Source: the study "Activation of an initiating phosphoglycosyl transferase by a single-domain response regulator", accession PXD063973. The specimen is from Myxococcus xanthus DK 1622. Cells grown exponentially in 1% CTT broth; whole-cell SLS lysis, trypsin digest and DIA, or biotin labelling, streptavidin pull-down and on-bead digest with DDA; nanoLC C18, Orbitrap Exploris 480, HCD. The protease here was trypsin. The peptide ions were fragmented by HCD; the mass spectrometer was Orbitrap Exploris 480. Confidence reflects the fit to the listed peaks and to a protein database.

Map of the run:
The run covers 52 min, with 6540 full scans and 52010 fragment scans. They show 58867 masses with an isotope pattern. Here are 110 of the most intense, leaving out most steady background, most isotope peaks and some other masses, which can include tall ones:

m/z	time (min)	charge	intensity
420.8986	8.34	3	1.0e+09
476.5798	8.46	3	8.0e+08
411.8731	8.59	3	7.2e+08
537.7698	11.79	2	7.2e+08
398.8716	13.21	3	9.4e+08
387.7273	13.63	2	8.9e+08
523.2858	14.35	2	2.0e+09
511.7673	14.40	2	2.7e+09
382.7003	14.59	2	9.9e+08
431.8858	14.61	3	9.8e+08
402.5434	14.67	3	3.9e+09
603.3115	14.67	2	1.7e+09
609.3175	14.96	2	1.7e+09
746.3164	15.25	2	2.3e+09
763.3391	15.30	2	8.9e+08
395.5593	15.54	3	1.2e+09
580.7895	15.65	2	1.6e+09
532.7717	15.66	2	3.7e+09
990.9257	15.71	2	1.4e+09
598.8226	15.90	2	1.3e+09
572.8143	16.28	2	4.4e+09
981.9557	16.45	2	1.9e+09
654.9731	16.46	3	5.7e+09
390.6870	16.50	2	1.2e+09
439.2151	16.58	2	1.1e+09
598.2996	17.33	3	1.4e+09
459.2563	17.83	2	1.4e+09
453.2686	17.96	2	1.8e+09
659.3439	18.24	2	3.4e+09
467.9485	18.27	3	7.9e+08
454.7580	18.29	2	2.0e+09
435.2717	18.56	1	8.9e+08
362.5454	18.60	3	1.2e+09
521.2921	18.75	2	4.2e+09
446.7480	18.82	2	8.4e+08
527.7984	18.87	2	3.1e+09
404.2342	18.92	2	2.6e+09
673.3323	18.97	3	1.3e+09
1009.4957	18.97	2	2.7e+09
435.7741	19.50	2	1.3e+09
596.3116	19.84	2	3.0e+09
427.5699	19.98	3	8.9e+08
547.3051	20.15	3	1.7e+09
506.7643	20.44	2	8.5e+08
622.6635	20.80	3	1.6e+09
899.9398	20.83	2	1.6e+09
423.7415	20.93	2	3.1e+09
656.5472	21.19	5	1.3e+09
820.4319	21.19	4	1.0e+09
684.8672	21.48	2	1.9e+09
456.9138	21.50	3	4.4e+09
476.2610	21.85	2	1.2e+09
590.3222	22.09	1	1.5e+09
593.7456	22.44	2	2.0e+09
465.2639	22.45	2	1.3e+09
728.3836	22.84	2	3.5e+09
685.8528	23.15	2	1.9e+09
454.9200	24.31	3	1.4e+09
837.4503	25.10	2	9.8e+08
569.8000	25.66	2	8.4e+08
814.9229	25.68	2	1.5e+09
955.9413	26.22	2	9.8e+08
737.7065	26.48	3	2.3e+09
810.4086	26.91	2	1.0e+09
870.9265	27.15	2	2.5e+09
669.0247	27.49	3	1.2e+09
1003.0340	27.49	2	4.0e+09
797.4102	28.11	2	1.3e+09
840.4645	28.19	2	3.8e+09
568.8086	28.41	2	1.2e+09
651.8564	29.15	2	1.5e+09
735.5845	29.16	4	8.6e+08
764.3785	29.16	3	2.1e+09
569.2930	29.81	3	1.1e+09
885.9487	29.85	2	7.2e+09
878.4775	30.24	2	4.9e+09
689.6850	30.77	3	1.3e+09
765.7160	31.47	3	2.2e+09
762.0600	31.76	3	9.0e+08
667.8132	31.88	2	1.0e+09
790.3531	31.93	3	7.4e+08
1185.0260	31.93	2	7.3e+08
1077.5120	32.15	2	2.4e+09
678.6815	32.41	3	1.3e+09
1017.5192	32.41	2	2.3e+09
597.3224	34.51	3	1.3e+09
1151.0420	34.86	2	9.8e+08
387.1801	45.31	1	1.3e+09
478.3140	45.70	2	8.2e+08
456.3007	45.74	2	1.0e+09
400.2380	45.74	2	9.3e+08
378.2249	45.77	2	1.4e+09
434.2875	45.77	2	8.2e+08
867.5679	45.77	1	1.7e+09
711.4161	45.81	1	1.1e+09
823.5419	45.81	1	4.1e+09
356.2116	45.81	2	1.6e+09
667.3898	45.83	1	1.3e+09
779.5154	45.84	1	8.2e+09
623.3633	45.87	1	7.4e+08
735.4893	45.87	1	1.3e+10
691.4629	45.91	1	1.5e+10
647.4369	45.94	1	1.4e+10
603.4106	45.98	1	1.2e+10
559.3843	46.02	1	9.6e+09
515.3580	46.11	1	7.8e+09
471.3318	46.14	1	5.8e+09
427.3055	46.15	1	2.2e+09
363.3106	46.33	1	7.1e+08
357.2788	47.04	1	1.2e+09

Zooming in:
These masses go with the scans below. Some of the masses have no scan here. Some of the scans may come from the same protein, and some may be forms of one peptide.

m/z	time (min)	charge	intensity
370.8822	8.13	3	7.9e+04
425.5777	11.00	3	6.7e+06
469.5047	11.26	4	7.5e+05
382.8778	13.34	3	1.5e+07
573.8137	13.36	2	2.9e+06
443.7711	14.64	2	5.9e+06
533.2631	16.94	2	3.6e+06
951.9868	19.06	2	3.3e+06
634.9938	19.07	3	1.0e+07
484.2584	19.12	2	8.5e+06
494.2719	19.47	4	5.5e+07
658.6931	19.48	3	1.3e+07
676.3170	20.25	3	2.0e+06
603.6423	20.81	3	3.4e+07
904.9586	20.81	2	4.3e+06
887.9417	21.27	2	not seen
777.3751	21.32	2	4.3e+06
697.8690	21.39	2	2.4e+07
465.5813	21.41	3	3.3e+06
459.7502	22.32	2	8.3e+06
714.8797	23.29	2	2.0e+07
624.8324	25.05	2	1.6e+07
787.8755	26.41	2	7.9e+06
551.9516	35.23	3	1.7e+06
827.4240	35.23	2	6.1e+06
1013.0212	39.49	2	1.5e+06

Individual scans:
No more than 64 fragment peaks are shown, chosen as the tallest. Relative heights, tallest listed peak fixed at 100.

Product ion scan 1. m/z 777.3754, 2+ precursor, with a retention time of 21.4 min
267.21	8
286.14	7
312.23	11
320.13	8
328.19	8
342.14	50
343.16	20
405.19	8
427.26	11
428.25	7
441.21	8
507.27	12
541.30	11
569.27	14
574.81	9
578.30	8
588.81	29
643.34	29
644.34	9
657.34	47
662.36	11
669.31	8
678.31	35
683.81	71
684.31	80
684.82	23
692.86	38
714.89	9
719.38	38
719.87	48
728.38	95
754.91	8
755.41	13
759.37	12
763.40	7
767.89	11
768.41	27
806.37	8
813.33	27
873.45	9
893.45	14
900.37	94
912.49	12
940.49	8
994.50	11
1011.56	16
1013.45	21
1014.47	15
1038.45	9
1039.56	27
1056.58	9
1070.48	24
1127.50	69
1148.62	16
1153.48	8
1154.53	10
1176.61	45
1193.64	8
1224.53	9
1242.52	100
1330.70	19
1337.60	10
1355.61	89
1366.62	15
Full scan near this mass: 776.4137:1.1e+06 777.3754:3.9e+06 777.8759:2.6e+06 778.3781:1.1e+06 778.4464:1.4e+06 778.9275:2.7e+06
Proposed peptide: VVLDGGLSEDQVHDA, 0.99
Source protein: Alkyl hydroperoxide reductase AhpD (ahpD, Q1DC08)
Labelled peaks: y3 (342.14), y4 (441.21), y5 (569.27), y6 (684.31), y8 (900.37), y9 (1013.45), y10 (1070.48), y11 (1127.50), y12 (1242.52), y13 (1355.61), y13++ (678.31), b3 (312.23), b4 (427.26), b6 (541.30), y12-H2O (1224.53), y13-H2O (1337.60), y13-H2O++ (669.31), int. LDG (286.14), int. VLD (328.19), int. DQV (343.16)

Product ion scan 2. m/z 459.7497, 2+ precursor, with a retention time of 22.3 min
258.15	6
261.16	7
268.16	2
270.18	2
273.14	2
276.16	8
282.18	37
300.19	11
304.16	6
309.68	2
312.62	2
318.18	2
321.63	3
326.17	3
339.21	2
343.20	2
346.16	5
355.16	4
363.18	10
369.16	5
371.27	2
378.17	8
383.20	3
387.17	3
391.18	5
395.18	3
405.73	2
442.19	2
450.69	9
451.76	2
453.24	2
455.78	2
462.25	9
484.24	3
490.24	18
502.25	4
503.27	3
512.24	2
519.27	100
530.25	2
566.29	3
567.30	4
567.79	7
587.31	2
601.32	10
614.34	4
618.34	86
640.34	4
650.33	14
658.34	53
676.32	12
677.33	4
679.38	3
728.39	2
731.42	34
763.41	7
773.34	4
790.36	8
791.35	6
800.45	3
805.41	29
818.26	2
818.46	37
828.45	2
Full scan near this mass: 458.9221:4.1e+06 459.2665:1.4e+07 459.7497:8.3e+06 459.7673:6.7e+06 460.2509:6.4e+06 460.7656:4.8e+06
Proposed peptide: IFGPLDEK, 0.99
Source protein: Aspartokinase (MXAN_3466, Q1D6R0)
Labelled peaks: y2 (276.16), y3 (391.18), y5 (601.32), y6 (658.34), y7 (805.41), b2 (261.16), b3 (318.18), y2-H2O (258.15), y6-H2O (640.34)
Looks chimeric with: VSIVGVGMR/2 at m/z 459.27, with b3 (300.19), y3 (363.18), y4 (462.25), y5 (519.27), y6 (618.34), y7 (731.42), y8 (818.46)

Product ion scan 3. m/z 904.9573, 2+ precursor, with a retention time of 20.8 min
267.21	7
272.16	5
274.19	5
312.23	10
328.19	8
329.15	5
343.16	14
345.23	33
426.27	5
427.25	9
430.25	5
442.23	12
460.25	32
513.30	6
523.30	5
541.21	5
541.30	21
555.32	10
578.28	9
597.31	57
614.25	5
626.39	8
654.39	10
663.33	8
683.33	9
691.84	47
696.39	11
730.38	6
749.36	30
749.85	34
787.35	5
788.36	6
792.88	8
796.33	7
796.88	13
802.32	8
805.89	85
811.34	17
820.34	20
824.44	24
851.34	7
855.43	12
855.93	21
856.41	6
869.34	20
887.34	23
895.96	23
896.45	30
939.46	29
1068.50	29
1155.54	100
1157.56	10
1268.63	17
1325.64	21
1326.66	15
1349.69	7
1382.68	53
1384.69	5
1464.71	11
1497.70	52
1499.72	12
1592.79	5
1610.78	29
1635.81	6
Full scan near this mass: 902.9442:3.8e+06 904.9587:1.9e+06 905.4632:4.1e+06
Compared with scan 1, this peptide measures about 255.16 Da heavier. Recurring here: that scan's b3, b4 and b6. Moved by the same mass: that scan's y3 to 597.31 (y5 here), y4 to 696.39 (y6 here), y5 to 824.44 (y7 here), y6 to 939.46 (y8 here), y8 to 1155.54 (y10 here).
Proposed peptide: VVLDGGLSEDQVHDAVR, 0.99
Source protein: Alkyl hydroperoxide reductase AhpD (ahpD, Q1DC08)
Labelled peaks: y2 (274.19), y3 (345.23), y4 (460.25), y5 (597.31), y6 (696.39), y7 (824.44), y8 (939.46), y9 (1068.50), y10 (1155.54), y10++ (578.28), y11 (1268.63), y12 (1325.64), y12++ (663.33), y13 (1382.68), y13++ (691.84), y14 (1497.70), y14++ (749.36), y15 (1610.78), y15++ (805.89), y16++ (855.43), b3 (312.23), b4 (427.25), b6 (541.30), b7 (654.39), b13 (1349.69), b14 (1464.71), y13-NH3++ (683.33), y15-H2O (1592.79), y15-H2O++ (796.88), a7 (626.39), parent-H2O++ (895.96), parent-NH3++ (896.45), int. VLD (328.19), int. DQV (343.16), y14++ isotope (749.85), y16++ isotope (855.93)

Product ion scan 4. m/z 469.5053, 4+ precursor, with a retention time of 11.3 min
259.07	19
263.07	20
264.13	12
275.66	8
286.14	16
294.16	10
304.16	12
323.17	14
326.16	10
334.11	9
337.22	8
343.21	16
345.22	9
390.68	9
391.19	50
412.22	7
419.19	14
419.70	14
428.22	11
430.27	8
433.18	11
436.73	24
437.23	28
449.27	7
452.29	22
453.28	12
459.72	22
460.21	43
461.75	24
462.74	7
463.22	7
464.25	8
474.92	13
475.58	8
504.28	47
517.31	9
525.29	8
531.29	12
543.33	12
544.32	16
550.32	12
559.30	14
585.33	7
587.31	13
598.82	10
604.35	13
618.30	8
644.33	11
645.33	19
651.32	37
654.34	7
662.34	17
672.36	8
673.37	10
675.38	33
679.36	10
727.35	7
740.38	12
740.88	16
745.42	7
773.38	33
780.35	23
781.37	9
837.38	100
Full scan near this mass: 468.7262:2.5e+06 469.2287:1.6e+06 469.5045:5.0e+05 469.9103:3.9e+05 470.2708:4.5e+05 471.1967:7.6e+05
Proposed peptide: no peptide assigned
Part of the spectrum fits: VGEM(ox)ISER/2 at m/z 468.73, with b3 (286.14), y2 (304.16), y3 (391.19), b4 (433.18), y4 (504.28), y5 (651.32), y6 (780.35), y7 (837.38)

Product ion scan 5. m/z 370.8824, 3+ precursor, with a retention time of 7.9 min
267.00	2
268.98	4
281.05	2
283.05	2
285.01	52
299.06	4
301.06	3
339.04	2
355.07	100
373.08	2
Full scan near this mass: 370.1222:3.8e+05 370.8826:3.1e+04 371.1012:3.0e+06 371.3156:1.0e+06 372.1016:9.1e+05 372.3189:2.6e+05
Proposed peptide: not identified

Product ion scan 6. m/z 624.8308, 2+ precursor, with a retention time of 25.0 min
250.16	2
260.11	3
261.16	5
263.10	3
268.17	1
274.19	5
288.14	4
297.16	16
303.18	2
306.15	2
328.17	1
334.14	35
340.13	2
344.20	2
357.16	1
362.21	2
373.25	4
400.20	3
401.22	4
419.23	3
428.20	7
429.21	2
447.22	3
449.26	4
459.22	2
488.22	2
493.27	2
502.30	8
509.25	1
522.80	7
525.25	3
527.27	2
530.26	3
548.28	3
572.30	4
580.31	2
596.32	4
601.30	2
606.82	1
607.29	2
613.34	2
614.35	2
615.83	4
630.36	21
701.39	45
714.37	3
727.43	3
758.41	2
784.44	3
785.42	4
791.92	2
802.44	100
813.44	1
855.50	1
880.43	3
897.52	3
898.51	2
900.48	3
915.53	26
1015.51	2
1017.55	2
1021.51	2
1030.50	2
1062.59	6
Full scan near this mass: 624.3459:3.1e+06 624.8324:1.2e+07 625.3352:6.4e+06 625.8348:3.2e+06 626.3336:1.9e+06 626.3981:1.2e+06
Proposed peptide: ADFLTAQEVVR, 0.99
Source protein: Aspartokinase (MXAN_3466, Q1D6R0)
Labelled peaks: y2 (274.19), y3 (373.25), y4 (502.30), y5 (630.36), y6 (701.39), y7 (802.44), y8 (915.53), y9 (1062.59), b3 (334.14), b4 (447.22), y5-NH3 (613.34), y7-H2O (784.44), y7-NH3 (785.42), y8-H2O (897.52), y8-H2O++ (449.26), y9-H2O++ (522.80), y10-H2O++ (580.31), b5-H2O (530.26), b6-H2O (601.30), a3 (306.15), a4 (419.23), parent-H2O++ (615.83), int. FL (261.16), int. DF (263.10), int. FLT-H2O (344.20), int. FLT (362.21)
Looks chimeric with: VTKADVVAALEGGEKNVVAAPAEQK/4 at m/z 624.34, with y5 (572.30), b6 (614.35), y7 (714.37), y8 (813.44), b9 (855.50)

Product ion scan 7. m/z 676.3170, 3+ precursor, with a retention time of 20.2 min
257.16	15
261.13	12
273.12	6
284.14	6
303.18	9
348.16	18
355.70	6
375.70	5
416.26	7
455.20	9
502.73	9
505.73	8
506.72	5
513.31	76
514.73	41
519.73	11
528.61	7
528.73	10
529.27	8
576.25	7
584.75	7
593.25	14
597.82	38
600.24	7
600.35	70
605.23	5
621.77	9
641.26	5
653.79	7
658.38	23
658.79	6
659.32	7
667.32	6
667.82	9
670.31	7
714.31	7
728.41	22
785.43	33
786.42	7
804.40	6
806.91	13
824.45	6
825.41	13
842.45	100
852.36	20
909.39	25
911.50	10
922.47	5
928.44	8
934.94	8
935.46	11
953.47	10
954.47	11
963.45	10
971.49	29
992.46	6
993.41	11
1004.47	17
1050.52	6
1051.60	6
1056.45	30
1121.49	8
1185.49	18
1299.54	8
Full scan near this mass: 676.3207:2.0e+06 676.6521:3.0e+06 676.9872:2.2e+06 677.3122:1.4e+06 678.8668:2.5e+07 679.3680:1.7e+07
Proposed peptide: TGNM(ox)RFEGFEGGQSPLQR, 0.99
Source protein: Large ribosomal subunit protein uL15 (rplO, Q1D756)
Labelled peaks: y2 (303.18), y3 (416.26), y4 (513.31), y4++ (257.16), y5 (600.35), y6 (728.41), y7 (785.43), y8 (842.45), y9 (971.49), y14++ (804.40), y16++ (934.94), y17++ (963.45), b3 (273.12), b5 (576.25), b7 (852.36), b8 (909.39), b8++ (455.20), b9 (1056.45), b9++ (528.73), b10 (1185.49), b10++ (593.25), b11++ (621.77), b12 (1299.54), b13++ (714.31), y6-H2O++ (355.70), y8-H2O (824.45), y8-NH3 (825.41), y9-H2O (953.47), y9-NH3 (954.47), b9-CH4SO (992.46), b9-H2O++ (519.73), b10-NH3++ (584.75), b12-H2O++ (641.26), parent-H2O+++ (670.31)

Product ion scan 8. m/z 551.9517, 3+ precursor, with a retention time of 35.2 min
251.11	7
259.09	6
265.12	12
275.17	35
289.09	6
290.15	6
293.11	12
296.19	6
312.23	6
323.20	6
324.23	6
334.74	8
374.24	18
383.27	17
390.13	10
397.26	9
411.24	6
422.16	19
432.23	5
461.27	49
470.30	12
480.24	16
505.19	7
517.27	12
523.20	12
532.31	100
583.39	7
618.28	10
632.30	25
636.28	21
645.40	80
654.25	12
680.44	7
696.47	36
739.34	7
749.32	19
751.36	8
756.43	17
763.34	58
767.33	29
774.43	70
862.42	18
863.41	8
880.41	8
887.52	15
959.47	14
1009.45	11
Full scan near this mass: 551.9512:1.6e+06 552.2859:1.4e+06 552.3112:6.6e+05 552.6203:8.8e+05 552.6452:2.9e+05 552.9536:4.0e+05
Proposed peptide: ITYEEMLELASVGAK, 0.99
Source protein: Aspartokinase (MXAN_3466, Q1D6R0)
Labelled peaks: y3 (275.17), y4 (374.24), y5 (461.27), y6 (532.31), y7 (645.40), y7++ (323.20), y8 (774.43), y9 (887.52), b5 (636.28), b6 (767.33), b7 (880.41), b8 (1009.45), y8-H2O (756.43), b5-H2O (618.28), b6-H2O (749.32), int. EE (259.09), int. TY (265.12), int. YE (293.11), int. EEM (390.13), int. YEE (422.16), int. TYEE (523.20)
Looks chimeric with: LLKDLLPVMDNLDR/3 at m/z 552.31, with b4 (470.30), y4 (517.27), y5 (632.30), b6 (696.47), y6 (763.34)

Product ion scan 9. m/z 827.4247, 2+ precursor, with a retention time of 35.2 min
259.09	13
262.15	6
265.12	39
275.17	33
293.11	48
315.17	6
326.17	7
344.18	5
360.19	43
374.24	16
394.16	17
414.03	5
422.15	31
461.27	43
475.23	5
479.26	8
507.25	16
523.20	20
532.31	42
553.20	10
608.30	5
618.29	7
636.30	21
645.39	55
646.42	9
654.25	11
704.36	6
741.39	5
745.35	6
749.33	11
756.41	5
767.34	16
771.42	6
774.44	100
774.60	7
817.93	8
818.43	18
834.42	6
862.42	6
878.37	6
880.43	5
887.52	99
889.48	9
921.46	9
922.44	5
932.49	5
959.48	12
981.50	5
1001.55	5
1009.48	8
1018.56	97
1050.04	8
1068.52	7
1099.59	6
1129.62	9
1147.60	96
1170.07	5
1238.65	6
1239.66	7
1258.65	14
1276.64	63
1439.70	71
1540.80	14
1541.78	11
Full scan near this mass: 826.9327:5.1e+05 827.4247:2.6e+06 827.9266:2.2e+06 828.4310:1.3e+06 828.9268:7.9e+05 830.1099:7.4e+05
Same neutral mass as scan 8, at another charge and at about the same time. Recurring here: that scan's b6, y3, y4, y5, y6, y7, y8 and y9.
Proposed peptide: ITYEEMLELASVGAK, 0.99
Source protein: Aspartokinase (MXAN_3466, Q1D6R0)
Labelled peaks: y3 (275.17), y4 (374.24), y5 (461.27), y6 (532.31), y7 (645.39), y8 (774.44), y9 (887.52), y10 (1018.56), y11 (1147.60), y12 (1276.64), y13 (1439.70), b4 (507.25), b5 (636.30), b6 (767.34), y10-NH3 (1001.55), y12-H2O (1258.65), b3-H2O (360.19), parent-H2O++ (818.43), int. EE (259.09), int. TY (265.12), int. YE (293.11), int. ASVG (315.17), int. YEE (422.15), int. TYEE (523.20)

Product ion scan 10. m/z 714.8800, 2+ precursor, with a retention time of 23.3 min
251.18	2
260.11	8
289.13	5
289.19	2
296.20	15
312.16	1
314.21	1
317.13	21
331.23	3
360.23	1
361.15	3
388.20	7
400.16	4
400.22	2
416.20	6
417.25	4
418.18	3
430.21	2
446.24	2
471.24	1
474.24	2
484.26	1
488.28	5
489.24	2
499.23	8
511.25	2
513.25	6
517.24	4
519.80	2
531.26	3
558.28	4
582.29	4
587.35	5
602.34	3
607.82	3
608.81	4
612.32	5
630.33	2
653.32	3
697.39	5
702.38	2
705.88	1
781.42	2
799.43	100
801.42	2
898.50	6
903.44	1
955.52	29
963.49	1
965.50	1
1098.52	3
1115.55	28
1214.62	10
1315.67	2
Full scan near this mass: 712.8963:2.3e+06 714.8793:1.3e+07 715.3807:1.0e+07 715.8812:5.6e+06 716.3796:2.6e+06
Proposed peptide: ITVC(cam)GVPDVAGAAAK, 0.99
Source protein: Aspartokinase (MXAN_3466, Q1D6R0)
Labelled peaks: y3 (289.19), y4 (360.23), y5 (417.25), y6 (488.28), y7 (587.35), y8 (702.38), y9 (799.43), y9++ (400.22), y10 (898.50), y11 (955.52), y12 (1115.55), y12++ (558.28), y13 (1214.62), y13++ (607.82), y14 (1315.67), b3 (314.21), b4 (474.24), b5 (531.26), b6 (630.33), y9-H2O (781.42), y12-NH3 (1098.52), b3-H2O (296.20), b5-H2O (513.25), b6-H2O (612.32), a4 (446.24), a6 (602.34), parent-H2O++ (705.88), int. VC(cam) (260.11), int. VPD (312.16), int. VC(cam)G (317.13), int. TVC(cam) (361.15), int. VC(cam)GV (416.20), int. TVC(cam)G (418.18), int. PDVAGA (511.25)

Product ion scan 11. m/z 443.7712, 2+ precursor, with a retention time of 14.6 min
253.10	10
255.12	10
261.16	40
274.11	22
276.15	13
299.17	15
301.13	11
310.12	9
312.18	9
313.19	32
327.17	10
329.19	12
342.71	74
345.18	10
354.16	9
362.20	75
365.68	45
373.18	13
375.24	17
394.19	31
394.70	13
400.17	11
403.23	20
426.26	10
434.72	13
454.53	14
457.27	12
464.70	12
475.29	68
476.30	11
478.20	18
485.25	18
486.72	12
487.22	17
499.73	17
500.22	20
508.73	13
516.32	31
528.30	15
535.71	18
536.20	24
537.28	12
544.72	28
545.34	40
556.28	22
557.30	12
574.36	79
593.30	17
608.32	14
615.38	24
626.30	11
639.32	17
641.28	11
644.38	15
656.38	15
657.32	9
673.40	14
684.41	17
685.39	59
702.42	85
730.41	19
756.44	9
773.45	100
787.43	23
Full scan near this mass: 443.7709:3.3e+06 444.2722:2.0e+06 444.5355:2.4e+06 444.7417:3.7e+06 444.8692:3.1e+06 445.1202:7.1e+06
Proposed peptide: LAQVLTNK, 0.99
Source protein: Alkyl hydroperoxide reductase AhpD (ahpD, Q1DC08)
Labelled peaks: y2 (261.16), y3 (362.20), y4 (475.29), y5 (574.36), y6 (702.42), y7 (773.45), b3 (313.19), y3-NH3 (345.18), y4-H2O (457.27), y6-NH3 (685.39), y6-H2O++ (342.71), int. AQV (299.17)
Looks chimeric with: TGDVLVER/2 at m/z 444.74, with b3 (274.11), y3 (403.23), y4 (516.32), y5 (615.38), y6 (730.41), y7 (787.43)

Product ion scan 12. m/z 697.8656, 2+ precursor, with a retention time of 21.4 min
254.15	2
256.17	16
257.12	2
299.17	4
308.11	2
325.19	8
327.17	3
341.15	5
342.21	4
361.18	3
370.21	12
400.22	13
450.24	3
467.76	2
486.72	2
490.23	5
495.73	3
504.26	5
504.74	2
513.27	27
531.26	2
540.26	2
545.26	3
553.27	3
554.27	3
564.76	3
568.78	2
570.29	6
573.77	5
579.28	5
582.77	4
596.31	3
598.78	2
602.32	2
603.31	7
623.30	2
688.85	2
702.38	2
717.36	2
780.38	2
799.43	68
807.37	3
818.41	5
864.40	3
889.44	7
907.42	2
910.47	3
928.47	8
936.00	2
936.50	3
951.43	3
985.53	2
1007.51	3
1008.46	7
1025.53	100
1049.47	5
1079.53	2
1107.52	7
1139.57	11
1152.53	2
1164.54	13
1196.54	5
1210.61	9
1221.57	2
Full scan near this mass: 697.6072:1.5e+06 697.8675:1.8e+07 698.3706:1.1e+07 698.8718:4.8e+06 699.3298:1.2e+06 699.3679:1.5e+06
Proposed peptide: ALANPEPVIEDAR, 0.99
Source protein: Alkyl hydroperoxide reductase AhpD (ahpD, Q1DC08)
Labelled peaks: y3 (361.18), y4 (490.23), y5 (603.31), y6 (702.38), y7 (799.43), y7++ (400.22), y8 (928.47), y9 (1025.53), y9++ (513.27), y10 (1139.57), y10++ (570.29), y11 (1210.61), b3 (256.17), b4 (370.21), b6 (596.31), y8-H2O (910.47), y9-H2O (1007.51), y9-H2O++ (504.26), b5-NH3 (450.24), b6-NH3 (579.28), a4 (342.21), int. LAN (299.17), int. NPE (341.15)

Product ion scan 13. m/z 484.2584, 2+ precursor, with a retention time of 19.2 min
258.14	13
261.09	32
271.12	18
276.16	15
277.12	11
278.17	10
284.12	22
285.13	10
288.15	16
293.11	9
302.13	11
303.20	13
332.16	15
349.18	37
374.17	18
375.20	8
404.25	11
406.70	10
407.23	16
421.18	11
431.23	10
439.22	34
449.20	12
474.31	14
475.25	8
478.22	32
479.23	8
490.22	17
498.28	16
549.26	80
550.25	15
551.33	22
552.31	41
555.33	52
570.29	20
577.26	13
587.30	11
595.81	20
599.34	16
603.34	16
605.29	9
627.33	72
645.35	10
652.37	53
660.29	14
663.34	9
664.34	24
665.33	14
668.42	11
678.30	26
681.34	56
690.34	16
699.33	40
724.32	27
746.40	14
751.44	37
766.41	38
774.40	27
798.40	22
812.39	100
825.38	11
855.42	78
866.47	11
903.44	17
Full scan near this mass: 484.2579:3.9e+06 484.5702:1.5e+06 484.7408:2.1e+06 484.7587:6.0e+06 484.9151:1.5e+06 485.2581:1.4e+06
Proposed peptide: TDVTFTVGK, 0.90
Source protein: Aspartokinase (MXAN_3466, Q1D6R0)
Labelled peaks: y3 (303.20), y4 (404.25), y5 (551.33), y6 (652.37), y7 (751.44), y8 (866.47), parent-H2O++ (475.25)

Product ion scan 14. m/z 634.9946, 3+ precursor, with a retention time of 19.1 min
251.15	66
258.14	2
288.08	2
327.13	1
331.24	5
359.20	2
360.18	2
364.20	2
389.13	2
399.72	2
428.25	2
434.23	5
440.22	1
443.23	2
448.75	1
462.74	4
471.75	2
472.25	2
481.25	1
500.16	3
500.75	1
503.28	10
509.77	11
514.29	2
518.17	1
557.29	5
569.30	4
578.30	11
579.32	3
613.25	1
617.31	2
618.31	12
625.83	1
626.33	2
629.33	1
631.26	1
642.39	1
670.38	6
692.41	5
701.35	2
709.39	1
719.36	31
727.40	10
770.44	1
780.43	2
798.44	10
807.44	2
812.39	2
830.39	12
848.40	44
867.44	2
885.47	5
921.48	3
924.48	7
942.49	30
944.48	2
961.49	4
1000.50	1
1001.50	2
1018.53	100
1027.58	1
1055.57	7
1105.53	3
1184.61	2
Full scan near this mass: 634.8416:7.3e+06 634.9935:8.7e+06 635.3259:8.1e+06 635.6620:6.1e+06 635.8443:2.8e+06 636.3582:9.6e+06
Proposed peptide: KVAEEIGASGIETDGDIAK, 0.99
Source protein: Aspartokinase (MXAN_3466, Q1D6R0)
Labelled peaks: y3 (331.24), y5 (503.28), y6 (618.31), y7 (719.36), y7++ (360.18), y8 (848.40), y9 (961.49), y9++ (481.25), y11 (1105.53), b4 (428.25), b5 (557.29), b6 (670.38), b7 (727.40), b7++ (364.20), b8 (798.44), b8++ (399.72), b9 (885.47), b10 (942.49), b10++ (471.75), b11 (1055.57), b12 (1184.61), y7-H2O (701.35), y8-H2O (830.39), y10-H2O (1000.50), y10-H2O++ (500.75), b7-H2O (709.39), b8-H2O (780.43), b9-H2O++ (434.23), b10-H2O (924.48), b10-H2O++ (462.74), a6 (642.39), a8 (770.44), a11 (1027.58), parent-NH3+++ (629.33), int. SGI (258.14), int. DGD (288.08), int. TDGD (389.13), b10++ isotope (472.25)
Looks chimeric with: LHPNDLGYIAR/2 at m/z 634.84, with b2 (251.15), y6 (692.41), y7 (807.44), y8 (921.48), y9 (1018.53)

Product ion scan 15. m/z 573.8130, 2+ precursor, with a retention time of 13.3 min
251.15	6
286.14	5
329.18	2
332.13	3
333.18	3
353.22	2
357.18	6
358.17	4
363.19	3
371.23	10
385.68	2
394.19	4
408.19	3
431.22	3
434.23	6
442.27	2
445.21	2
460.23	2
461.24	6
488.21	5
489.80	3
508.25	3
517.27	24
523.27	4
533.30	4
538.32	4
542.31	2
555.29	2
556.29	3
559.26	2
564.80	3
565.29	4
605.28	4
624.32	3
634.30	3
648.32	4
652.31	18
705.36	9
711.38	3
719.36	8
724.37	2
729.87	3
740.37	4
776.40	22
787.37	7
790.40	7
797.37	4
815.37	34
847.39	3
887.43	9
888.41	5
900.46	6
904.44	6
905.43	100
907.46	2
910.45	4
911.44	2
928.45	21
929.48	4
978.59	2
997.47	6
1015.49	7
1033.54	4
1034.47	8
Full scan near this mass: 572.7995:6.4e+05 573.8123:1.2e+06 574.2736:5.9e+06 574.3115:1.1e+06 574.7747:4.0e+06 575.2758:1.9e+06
Proposed peptide: LKEAMLNEAK, 0.99
Source protein: Alkyl hydroperoxide reductase AhpD (ahpD, Q1DC08)
Labelled peaks: y4 (461.24), y6 (705.36), y7 (776.40), y8 (905.43), y9 (1033.54), y9++ (517.27), b3 (371.23), b4 (442.27), b8 (929.48), y3-H2O (329.18), y8-H2O (887.43), y8-NH3 (888.41), b3-H2O (353.22), int. EAM (332.13), int. LNE (357.18), int. EAML (445.21), int. KEAM (460.23), int. MLNE (488.21)
Looks chimeric with: LEDAADVATDK/2 at m/z 574.27, with y3 (363.19), y4 (434.23), y5 (533.30), y6 (648.32), y7 (719.36), y8 (790.40), y10 (1034.47)

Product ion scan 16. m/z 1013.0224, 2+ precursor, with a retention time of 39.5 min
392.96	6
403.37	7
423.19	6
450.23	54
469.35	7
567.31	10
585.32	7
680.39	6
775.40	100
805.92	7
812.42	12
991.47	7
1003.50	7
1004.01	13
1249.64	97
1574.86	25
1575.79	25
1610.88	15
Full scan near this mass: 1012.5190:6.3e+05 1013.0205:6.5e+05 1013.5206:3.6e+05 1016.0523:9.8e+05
Proposed peptide: none found

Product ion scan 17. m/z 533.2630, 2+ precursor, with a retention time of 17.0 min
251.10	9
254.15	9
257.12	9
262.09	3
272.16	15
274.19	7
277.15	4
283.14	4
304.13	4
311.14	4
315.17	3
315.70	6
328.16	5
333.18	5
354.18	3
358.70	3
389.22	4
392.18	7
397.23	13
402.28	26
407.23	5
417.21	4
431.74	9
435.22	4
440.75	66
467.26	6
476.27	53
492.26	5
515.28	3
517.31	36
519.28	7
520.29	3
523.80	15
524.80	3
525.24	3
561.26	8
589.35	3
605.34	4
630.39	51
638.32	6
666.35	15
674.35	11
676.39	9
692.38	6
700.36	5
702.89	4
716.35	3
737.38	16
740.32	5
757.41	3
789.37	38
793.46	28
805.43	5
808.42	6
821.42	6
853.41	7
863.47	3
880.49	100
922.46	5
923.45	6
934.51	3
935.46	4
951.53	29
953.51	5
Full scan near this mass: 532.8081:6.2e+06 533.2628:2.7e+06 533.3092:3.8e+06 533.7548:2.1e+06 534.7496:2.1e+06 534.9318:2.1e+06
Proposed peptide: LYDIEQER, 0.90
Source protein: Peptide chain release factor 1 (prfA, Q1D2Q9)
Labelled peaks: y4 (561.26), y5 (674.35), y6 (789.37), b2 (277.15), b3 (392.18)
Looks chimeric with: LASYLDKVR/2 at m/z 532.81, with b3 (272.16), y2 (274.19), y3 (402.28), b4 (435.22), y4 (517.31), y5 (630.39), y6 (793.46), y7 (880.49), y8 (951.53)

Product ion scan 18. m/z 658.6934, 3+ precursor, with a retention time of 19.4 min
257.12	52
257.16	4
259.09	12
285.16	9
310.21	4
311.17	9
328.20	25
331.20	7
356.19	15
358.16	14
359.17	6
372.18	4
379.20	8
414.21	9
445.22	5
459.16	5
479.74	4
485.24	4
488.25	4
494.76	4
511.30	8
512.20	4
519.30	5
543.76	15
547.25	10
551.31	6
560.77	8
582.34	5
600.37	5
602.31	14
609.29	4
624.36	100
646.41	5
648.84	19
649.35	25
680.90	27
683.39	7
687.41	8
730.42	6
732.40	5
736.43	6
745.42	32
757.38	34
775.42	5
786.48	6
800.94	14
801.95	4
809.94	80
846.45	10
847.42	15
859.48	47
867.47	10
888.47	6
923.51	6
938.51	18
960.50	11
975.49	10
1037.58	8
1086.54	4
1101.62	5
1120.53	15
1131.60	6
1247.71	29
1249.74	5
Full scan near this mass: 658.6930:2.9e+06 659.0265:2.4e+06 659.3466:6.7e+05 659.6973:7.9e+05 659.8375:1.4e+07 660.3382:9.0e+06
Proposed peptide: AGGAVEEIPLVAHKPESAAK, 0.99
Source protein: Large ribosomal subunit protein uL15 (rplO, Q1D756)
Labelled peaks: y6 (602.31), y7 (730.42), y8 (867.47), y9 (938.51), y10 (1037.58), y10++ (519.30), y12 (1247.71), y12++ (624.36), y13++ (680.90), y14++ (745.42), y15++ (809.94), y16++ (859.48), y18++ (923.51), b4 (257.12), b5 (356.19), b6 (485.24), y14-H2O++ (736.43), y15-H2O++ (800.94), a5 (328.20), int. EE (259.09), int. GGAV (285.16), int. PLV (310.21), int. VEE (358.16)

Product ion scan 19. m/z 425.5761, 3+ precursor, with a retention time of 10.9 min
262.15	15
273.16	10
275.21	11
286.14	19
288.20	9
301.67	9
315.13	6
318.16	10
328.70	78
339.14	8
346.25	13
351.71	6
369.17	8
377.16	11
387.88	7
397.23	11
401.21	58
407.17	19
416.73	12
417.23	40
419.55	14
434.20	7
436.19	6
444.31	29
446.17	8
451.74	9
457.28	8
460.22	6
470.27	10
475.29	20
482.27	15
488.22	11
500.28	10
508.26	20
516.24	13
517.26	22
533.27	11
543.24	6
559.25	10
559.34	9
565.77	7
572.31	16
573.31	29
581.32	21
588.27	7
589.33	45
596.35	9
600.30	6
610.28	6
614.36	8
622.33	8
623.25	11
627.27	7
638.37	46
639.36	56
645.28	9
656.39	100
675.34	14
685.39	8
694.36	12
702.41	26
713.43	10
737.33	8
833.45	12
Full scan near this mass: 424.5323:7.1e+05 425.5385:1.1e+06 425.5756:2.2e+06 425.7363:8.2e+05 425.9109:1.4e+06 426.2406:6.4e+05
Against scan 15, the neutral mass is about 128.10 Da heavier. Shifted by that mass, divided by the ion's charge: scan 15's y4 to 589.33 (y5 here), y6 to 833.45 (y7 here), y9++ to 581.32 (y10++ here).
Proposed peptide: LKEAMLNEAKK, 0.99
Source protein: Alkyl hydroperoxide reductase AhpD (ahpD, Q1DC08)
Labelled peaks: y2 (275.21), y3 (346.25), y4 (475.29), y5 (589.33), y6 (702.41), y6++ (351.71), y7 (833.45), y7++ (417.23), y9++ (517.26), y10++ (581.32), y10+++ (387.88), b5 (573.31), y4-H2O (457.28), y5-NH3 (572.31), y6-NH3 (685.39), y9-H2O++ (508.26), int. NEA (315.13), int. KEAM (460.22), int. MLNE (488.22)

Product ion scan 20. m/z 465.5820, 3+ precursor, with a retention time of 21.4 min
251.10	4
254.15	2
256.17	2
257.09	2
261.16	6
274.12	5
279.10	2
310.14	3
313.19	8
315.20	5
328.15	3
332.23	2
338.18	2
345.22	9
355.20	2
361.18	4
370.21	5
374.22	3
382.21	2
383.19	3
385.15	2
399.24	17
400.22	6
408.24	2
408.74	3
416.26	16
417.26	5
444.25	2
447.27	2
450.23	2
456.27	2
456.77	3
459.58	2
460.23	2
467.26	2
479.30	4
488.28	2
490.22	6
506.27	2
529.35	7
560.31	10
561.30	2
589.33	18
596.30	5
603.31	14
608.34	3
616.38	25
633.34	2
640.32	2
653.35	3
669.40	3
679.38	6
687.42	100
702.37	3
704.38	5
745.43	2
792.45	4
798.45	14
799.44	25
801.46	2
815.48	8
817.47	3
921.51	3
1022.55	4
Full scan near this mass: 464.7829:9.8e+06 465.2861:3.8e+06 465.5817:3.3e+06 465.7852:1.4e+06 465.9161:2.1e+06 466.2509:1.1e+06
The same neutral mass as scan 12, in a different charge state and at about the same time. The peaks in common include that scan's b4, b6, y3, y4, y5, y6, y7 and y7++.
Proposed peptide: ALANPEPVIEDAR, 0.99
Source protein: Alkyl hydroperoxide reductase AhpD (ahpD, Q1DC08)
Labelled peaks: y3 (361.18), y4 (490.22), y5 (603.31), y6 (702.37), y7 (799.44), y7++ (400.22), b3 (256.17), b4 (370.21), b5 (467.26), b6 (596.30), y12-H2O++ (653.35), b5-NH3 (450.23), parent-H2O+++ (459.58)
Looks chimeric with: LQASLAGLR/2 at m/z 464.78, with b3 (313.19), y3 (345.22), y4 (416.26), y5 (529.35), y6 (616.38), y7 (687.42), y8 (815.48)

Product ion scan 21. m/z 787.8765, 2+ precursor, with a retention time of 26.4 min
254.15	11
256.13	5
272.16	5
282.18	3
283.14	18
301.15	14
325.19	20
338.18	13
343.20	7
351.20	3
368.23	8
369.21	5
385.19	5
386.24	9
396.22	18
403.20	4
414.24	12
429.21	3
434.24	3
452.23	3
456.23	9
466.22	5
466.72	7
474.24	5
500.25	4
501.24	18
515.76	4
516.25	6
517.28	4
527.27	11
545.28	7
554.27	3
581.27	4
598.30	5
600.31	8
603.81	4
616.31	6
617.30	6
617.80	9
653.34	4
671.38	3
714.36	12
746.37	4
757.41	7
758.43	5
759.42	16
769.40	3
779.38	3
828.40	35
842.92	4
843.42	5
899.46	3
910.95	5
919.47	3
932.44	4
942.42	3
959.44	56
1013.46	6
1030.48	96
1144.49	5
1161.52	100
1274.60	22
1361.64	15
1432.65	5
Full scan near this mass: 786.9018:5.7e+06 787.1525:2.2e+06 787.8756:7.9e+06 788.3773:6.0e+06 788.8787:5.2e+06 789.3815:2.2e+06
Proposed peptide: AAASLMAMNNVYYR, 0.99
Source protein: Alkyl hydroperoxide reductase AhpD (ahpD, Q1DC08)
Labelled peaks: y2 (338.18), y3 (501.24), y4 (600.31), y5 (714.36), y6 (828.40), y7 (959.44), y8 (1030.48), y9 (1161.52), y9++ (581.27), y10 (1274.60), y11 (1361.64), b4 (301.15), b5 (414.24), b6 (545.28), b7 (616.31), y7-NH3 (942.42), y9-NH3 (1144.49), b4-H2O (283.14), b5-H2O (396.22), b6-H2O (527.27), b7-H2O (598.30), a5 (386.24), a6 (517.28), int. ASL-H2O (254.15), int. ASL (272.16), int. AASL (343.20), int. ASLM (403.20)

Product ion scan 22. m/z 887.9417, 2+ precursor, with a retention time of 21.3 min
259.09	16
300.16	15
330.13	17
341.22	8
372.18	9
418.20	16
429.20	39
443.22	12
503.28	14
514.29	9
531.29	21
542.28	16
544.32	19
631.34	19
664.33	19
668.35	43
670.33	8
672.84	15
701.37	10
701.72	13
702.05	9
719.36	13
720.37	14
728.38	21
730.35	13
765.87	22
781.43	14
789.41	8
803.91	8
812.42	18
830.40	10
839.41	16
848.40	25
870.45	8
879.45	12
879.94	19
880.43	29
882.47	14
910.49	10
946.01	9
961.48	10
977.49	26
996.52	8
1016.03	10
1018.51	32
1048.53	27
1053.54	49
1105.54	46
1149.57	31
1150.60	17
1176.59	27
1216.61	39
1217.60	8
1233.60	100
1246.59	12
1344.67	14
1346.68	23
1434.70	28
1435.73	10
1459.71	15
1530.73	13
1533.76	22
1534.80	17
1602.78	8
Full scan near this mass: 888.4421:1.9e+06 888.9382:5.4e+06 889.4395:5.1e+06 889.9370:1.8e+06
Compared with scan 14, this peptide measures about 128.09 Da lighter. The peaks in common include scan 14's y5, y7, y8, y9 and y11. Shifted by that mass: scan 14's b4 to 300.16 (b3 here), b5 to 429.20 (b4 here), b6 to 542.28 (b5 here).
Proposed peptide: VAEEIGASGIETDGDIAK, 0.99
Source protein: Aspartokinase (MXAN_3466, Q1D6R0)
Labelled peaks: y5 (503.28), y7 (719.36), y8 (848.40), y9 (961.48), y10 (1018.51), y11 (1105.54), y13 (1233.60), y14 (1346.68), b3 (300.16), b4 (429.20), b5 (542.28), a5 (514.29), int. AEE (330.13), int. EEI (372.18), int. AEEI (443.22)

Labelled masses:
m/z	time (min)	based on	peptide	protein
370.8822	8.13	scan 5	unknown	-
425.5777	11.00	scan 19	LKEAMLNEAKK	ahpD
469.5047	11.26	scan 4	unknown	-
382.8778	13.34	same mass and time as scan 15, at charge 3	LKEAMLNEAK	ahpD
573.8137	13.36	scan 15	LKEAMLNEAK	ahpD
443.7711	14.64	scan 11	LAQVLTNK	ahpD
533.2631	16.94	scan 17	LYDIEQER	prfA
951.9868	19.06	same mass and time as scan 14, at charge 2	KVAEEIGASGIETDGDIAK	Aspartokinase (Q1D6R0)
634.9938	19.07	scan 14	KVAEEIGASGIETDGDIAK	Aspartokinase (Q1D6R0)
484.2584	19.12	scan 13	TDVTFTVGK	Aspartokinase (Q1D6R0)
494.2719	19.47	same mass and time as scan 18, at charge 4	AGGAVEEIPLVAHKPESAAK	rplO
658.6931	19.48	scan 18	AGGAVEEIPLVAHKPESAAK	rplO
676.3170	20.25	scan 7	TGNM(ox)RFEGFEGGQSPLQR	rplO
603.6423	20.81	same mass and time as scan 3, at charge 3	VVLDGGLSEDQVHDAVR	ahpD
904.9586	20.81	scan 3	VVLDGGLSEDQVHDAVR	ahpD
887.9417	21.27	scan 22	VAEEIGASGIETDGDIAK	Aspartokinase (Q1D6R0)
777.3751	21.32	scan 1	VVLDGGLSEDQVHDA	ahpD
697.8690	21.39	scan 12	ALANPEPVIEDAR	ahpD
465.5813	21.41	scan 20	ALANPEPVIEDAR	ahpD
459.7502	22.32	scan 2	IFGPLDEK	Aspartokinase (Q1D6R0)
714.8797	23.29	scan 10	ITVC(cam)GVPDVAGAAAK	Aspartokinase (Q1D6R0)
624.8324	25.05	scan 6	ADFLTAQEVVR	Aspartokinase (Q1D6R0)
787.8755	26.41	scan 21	AAASLMAMNNVYYR	ahpD
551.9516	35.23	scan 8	ITYEEMLELASVGAK	Aspartokinase (Q1D6R0)
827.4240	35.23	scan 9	ITYEEMLELASVGAK	Aspartokinase (Q1D6R0)
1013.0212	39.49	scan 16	unknown	-

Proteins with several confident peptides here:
- Scans 1, 3, 11, 12, 15, 19, 20 and 21: 7 peptides of Alkyl hydroperoxide reductase AhpD (ahpD, Q1DC08). These scans cover residues 52-89, 111-118 and 144-160 of its 174 residues.
- Scans 2, 6, 8, 9, 10, 13, 14 and 22: 7 peptides of Aspartokinase (MXAN_3466, Q1D6R0). These scans cover residues 195-209, 264-286 and 303-341 of its 425 residues.
- Scans 7 and 18: 2 peptides of Large ribosomal subunit protein uL15 (rplO, Q1D756). These scans cover residues 43-60 and 141-160 of its 175 residues.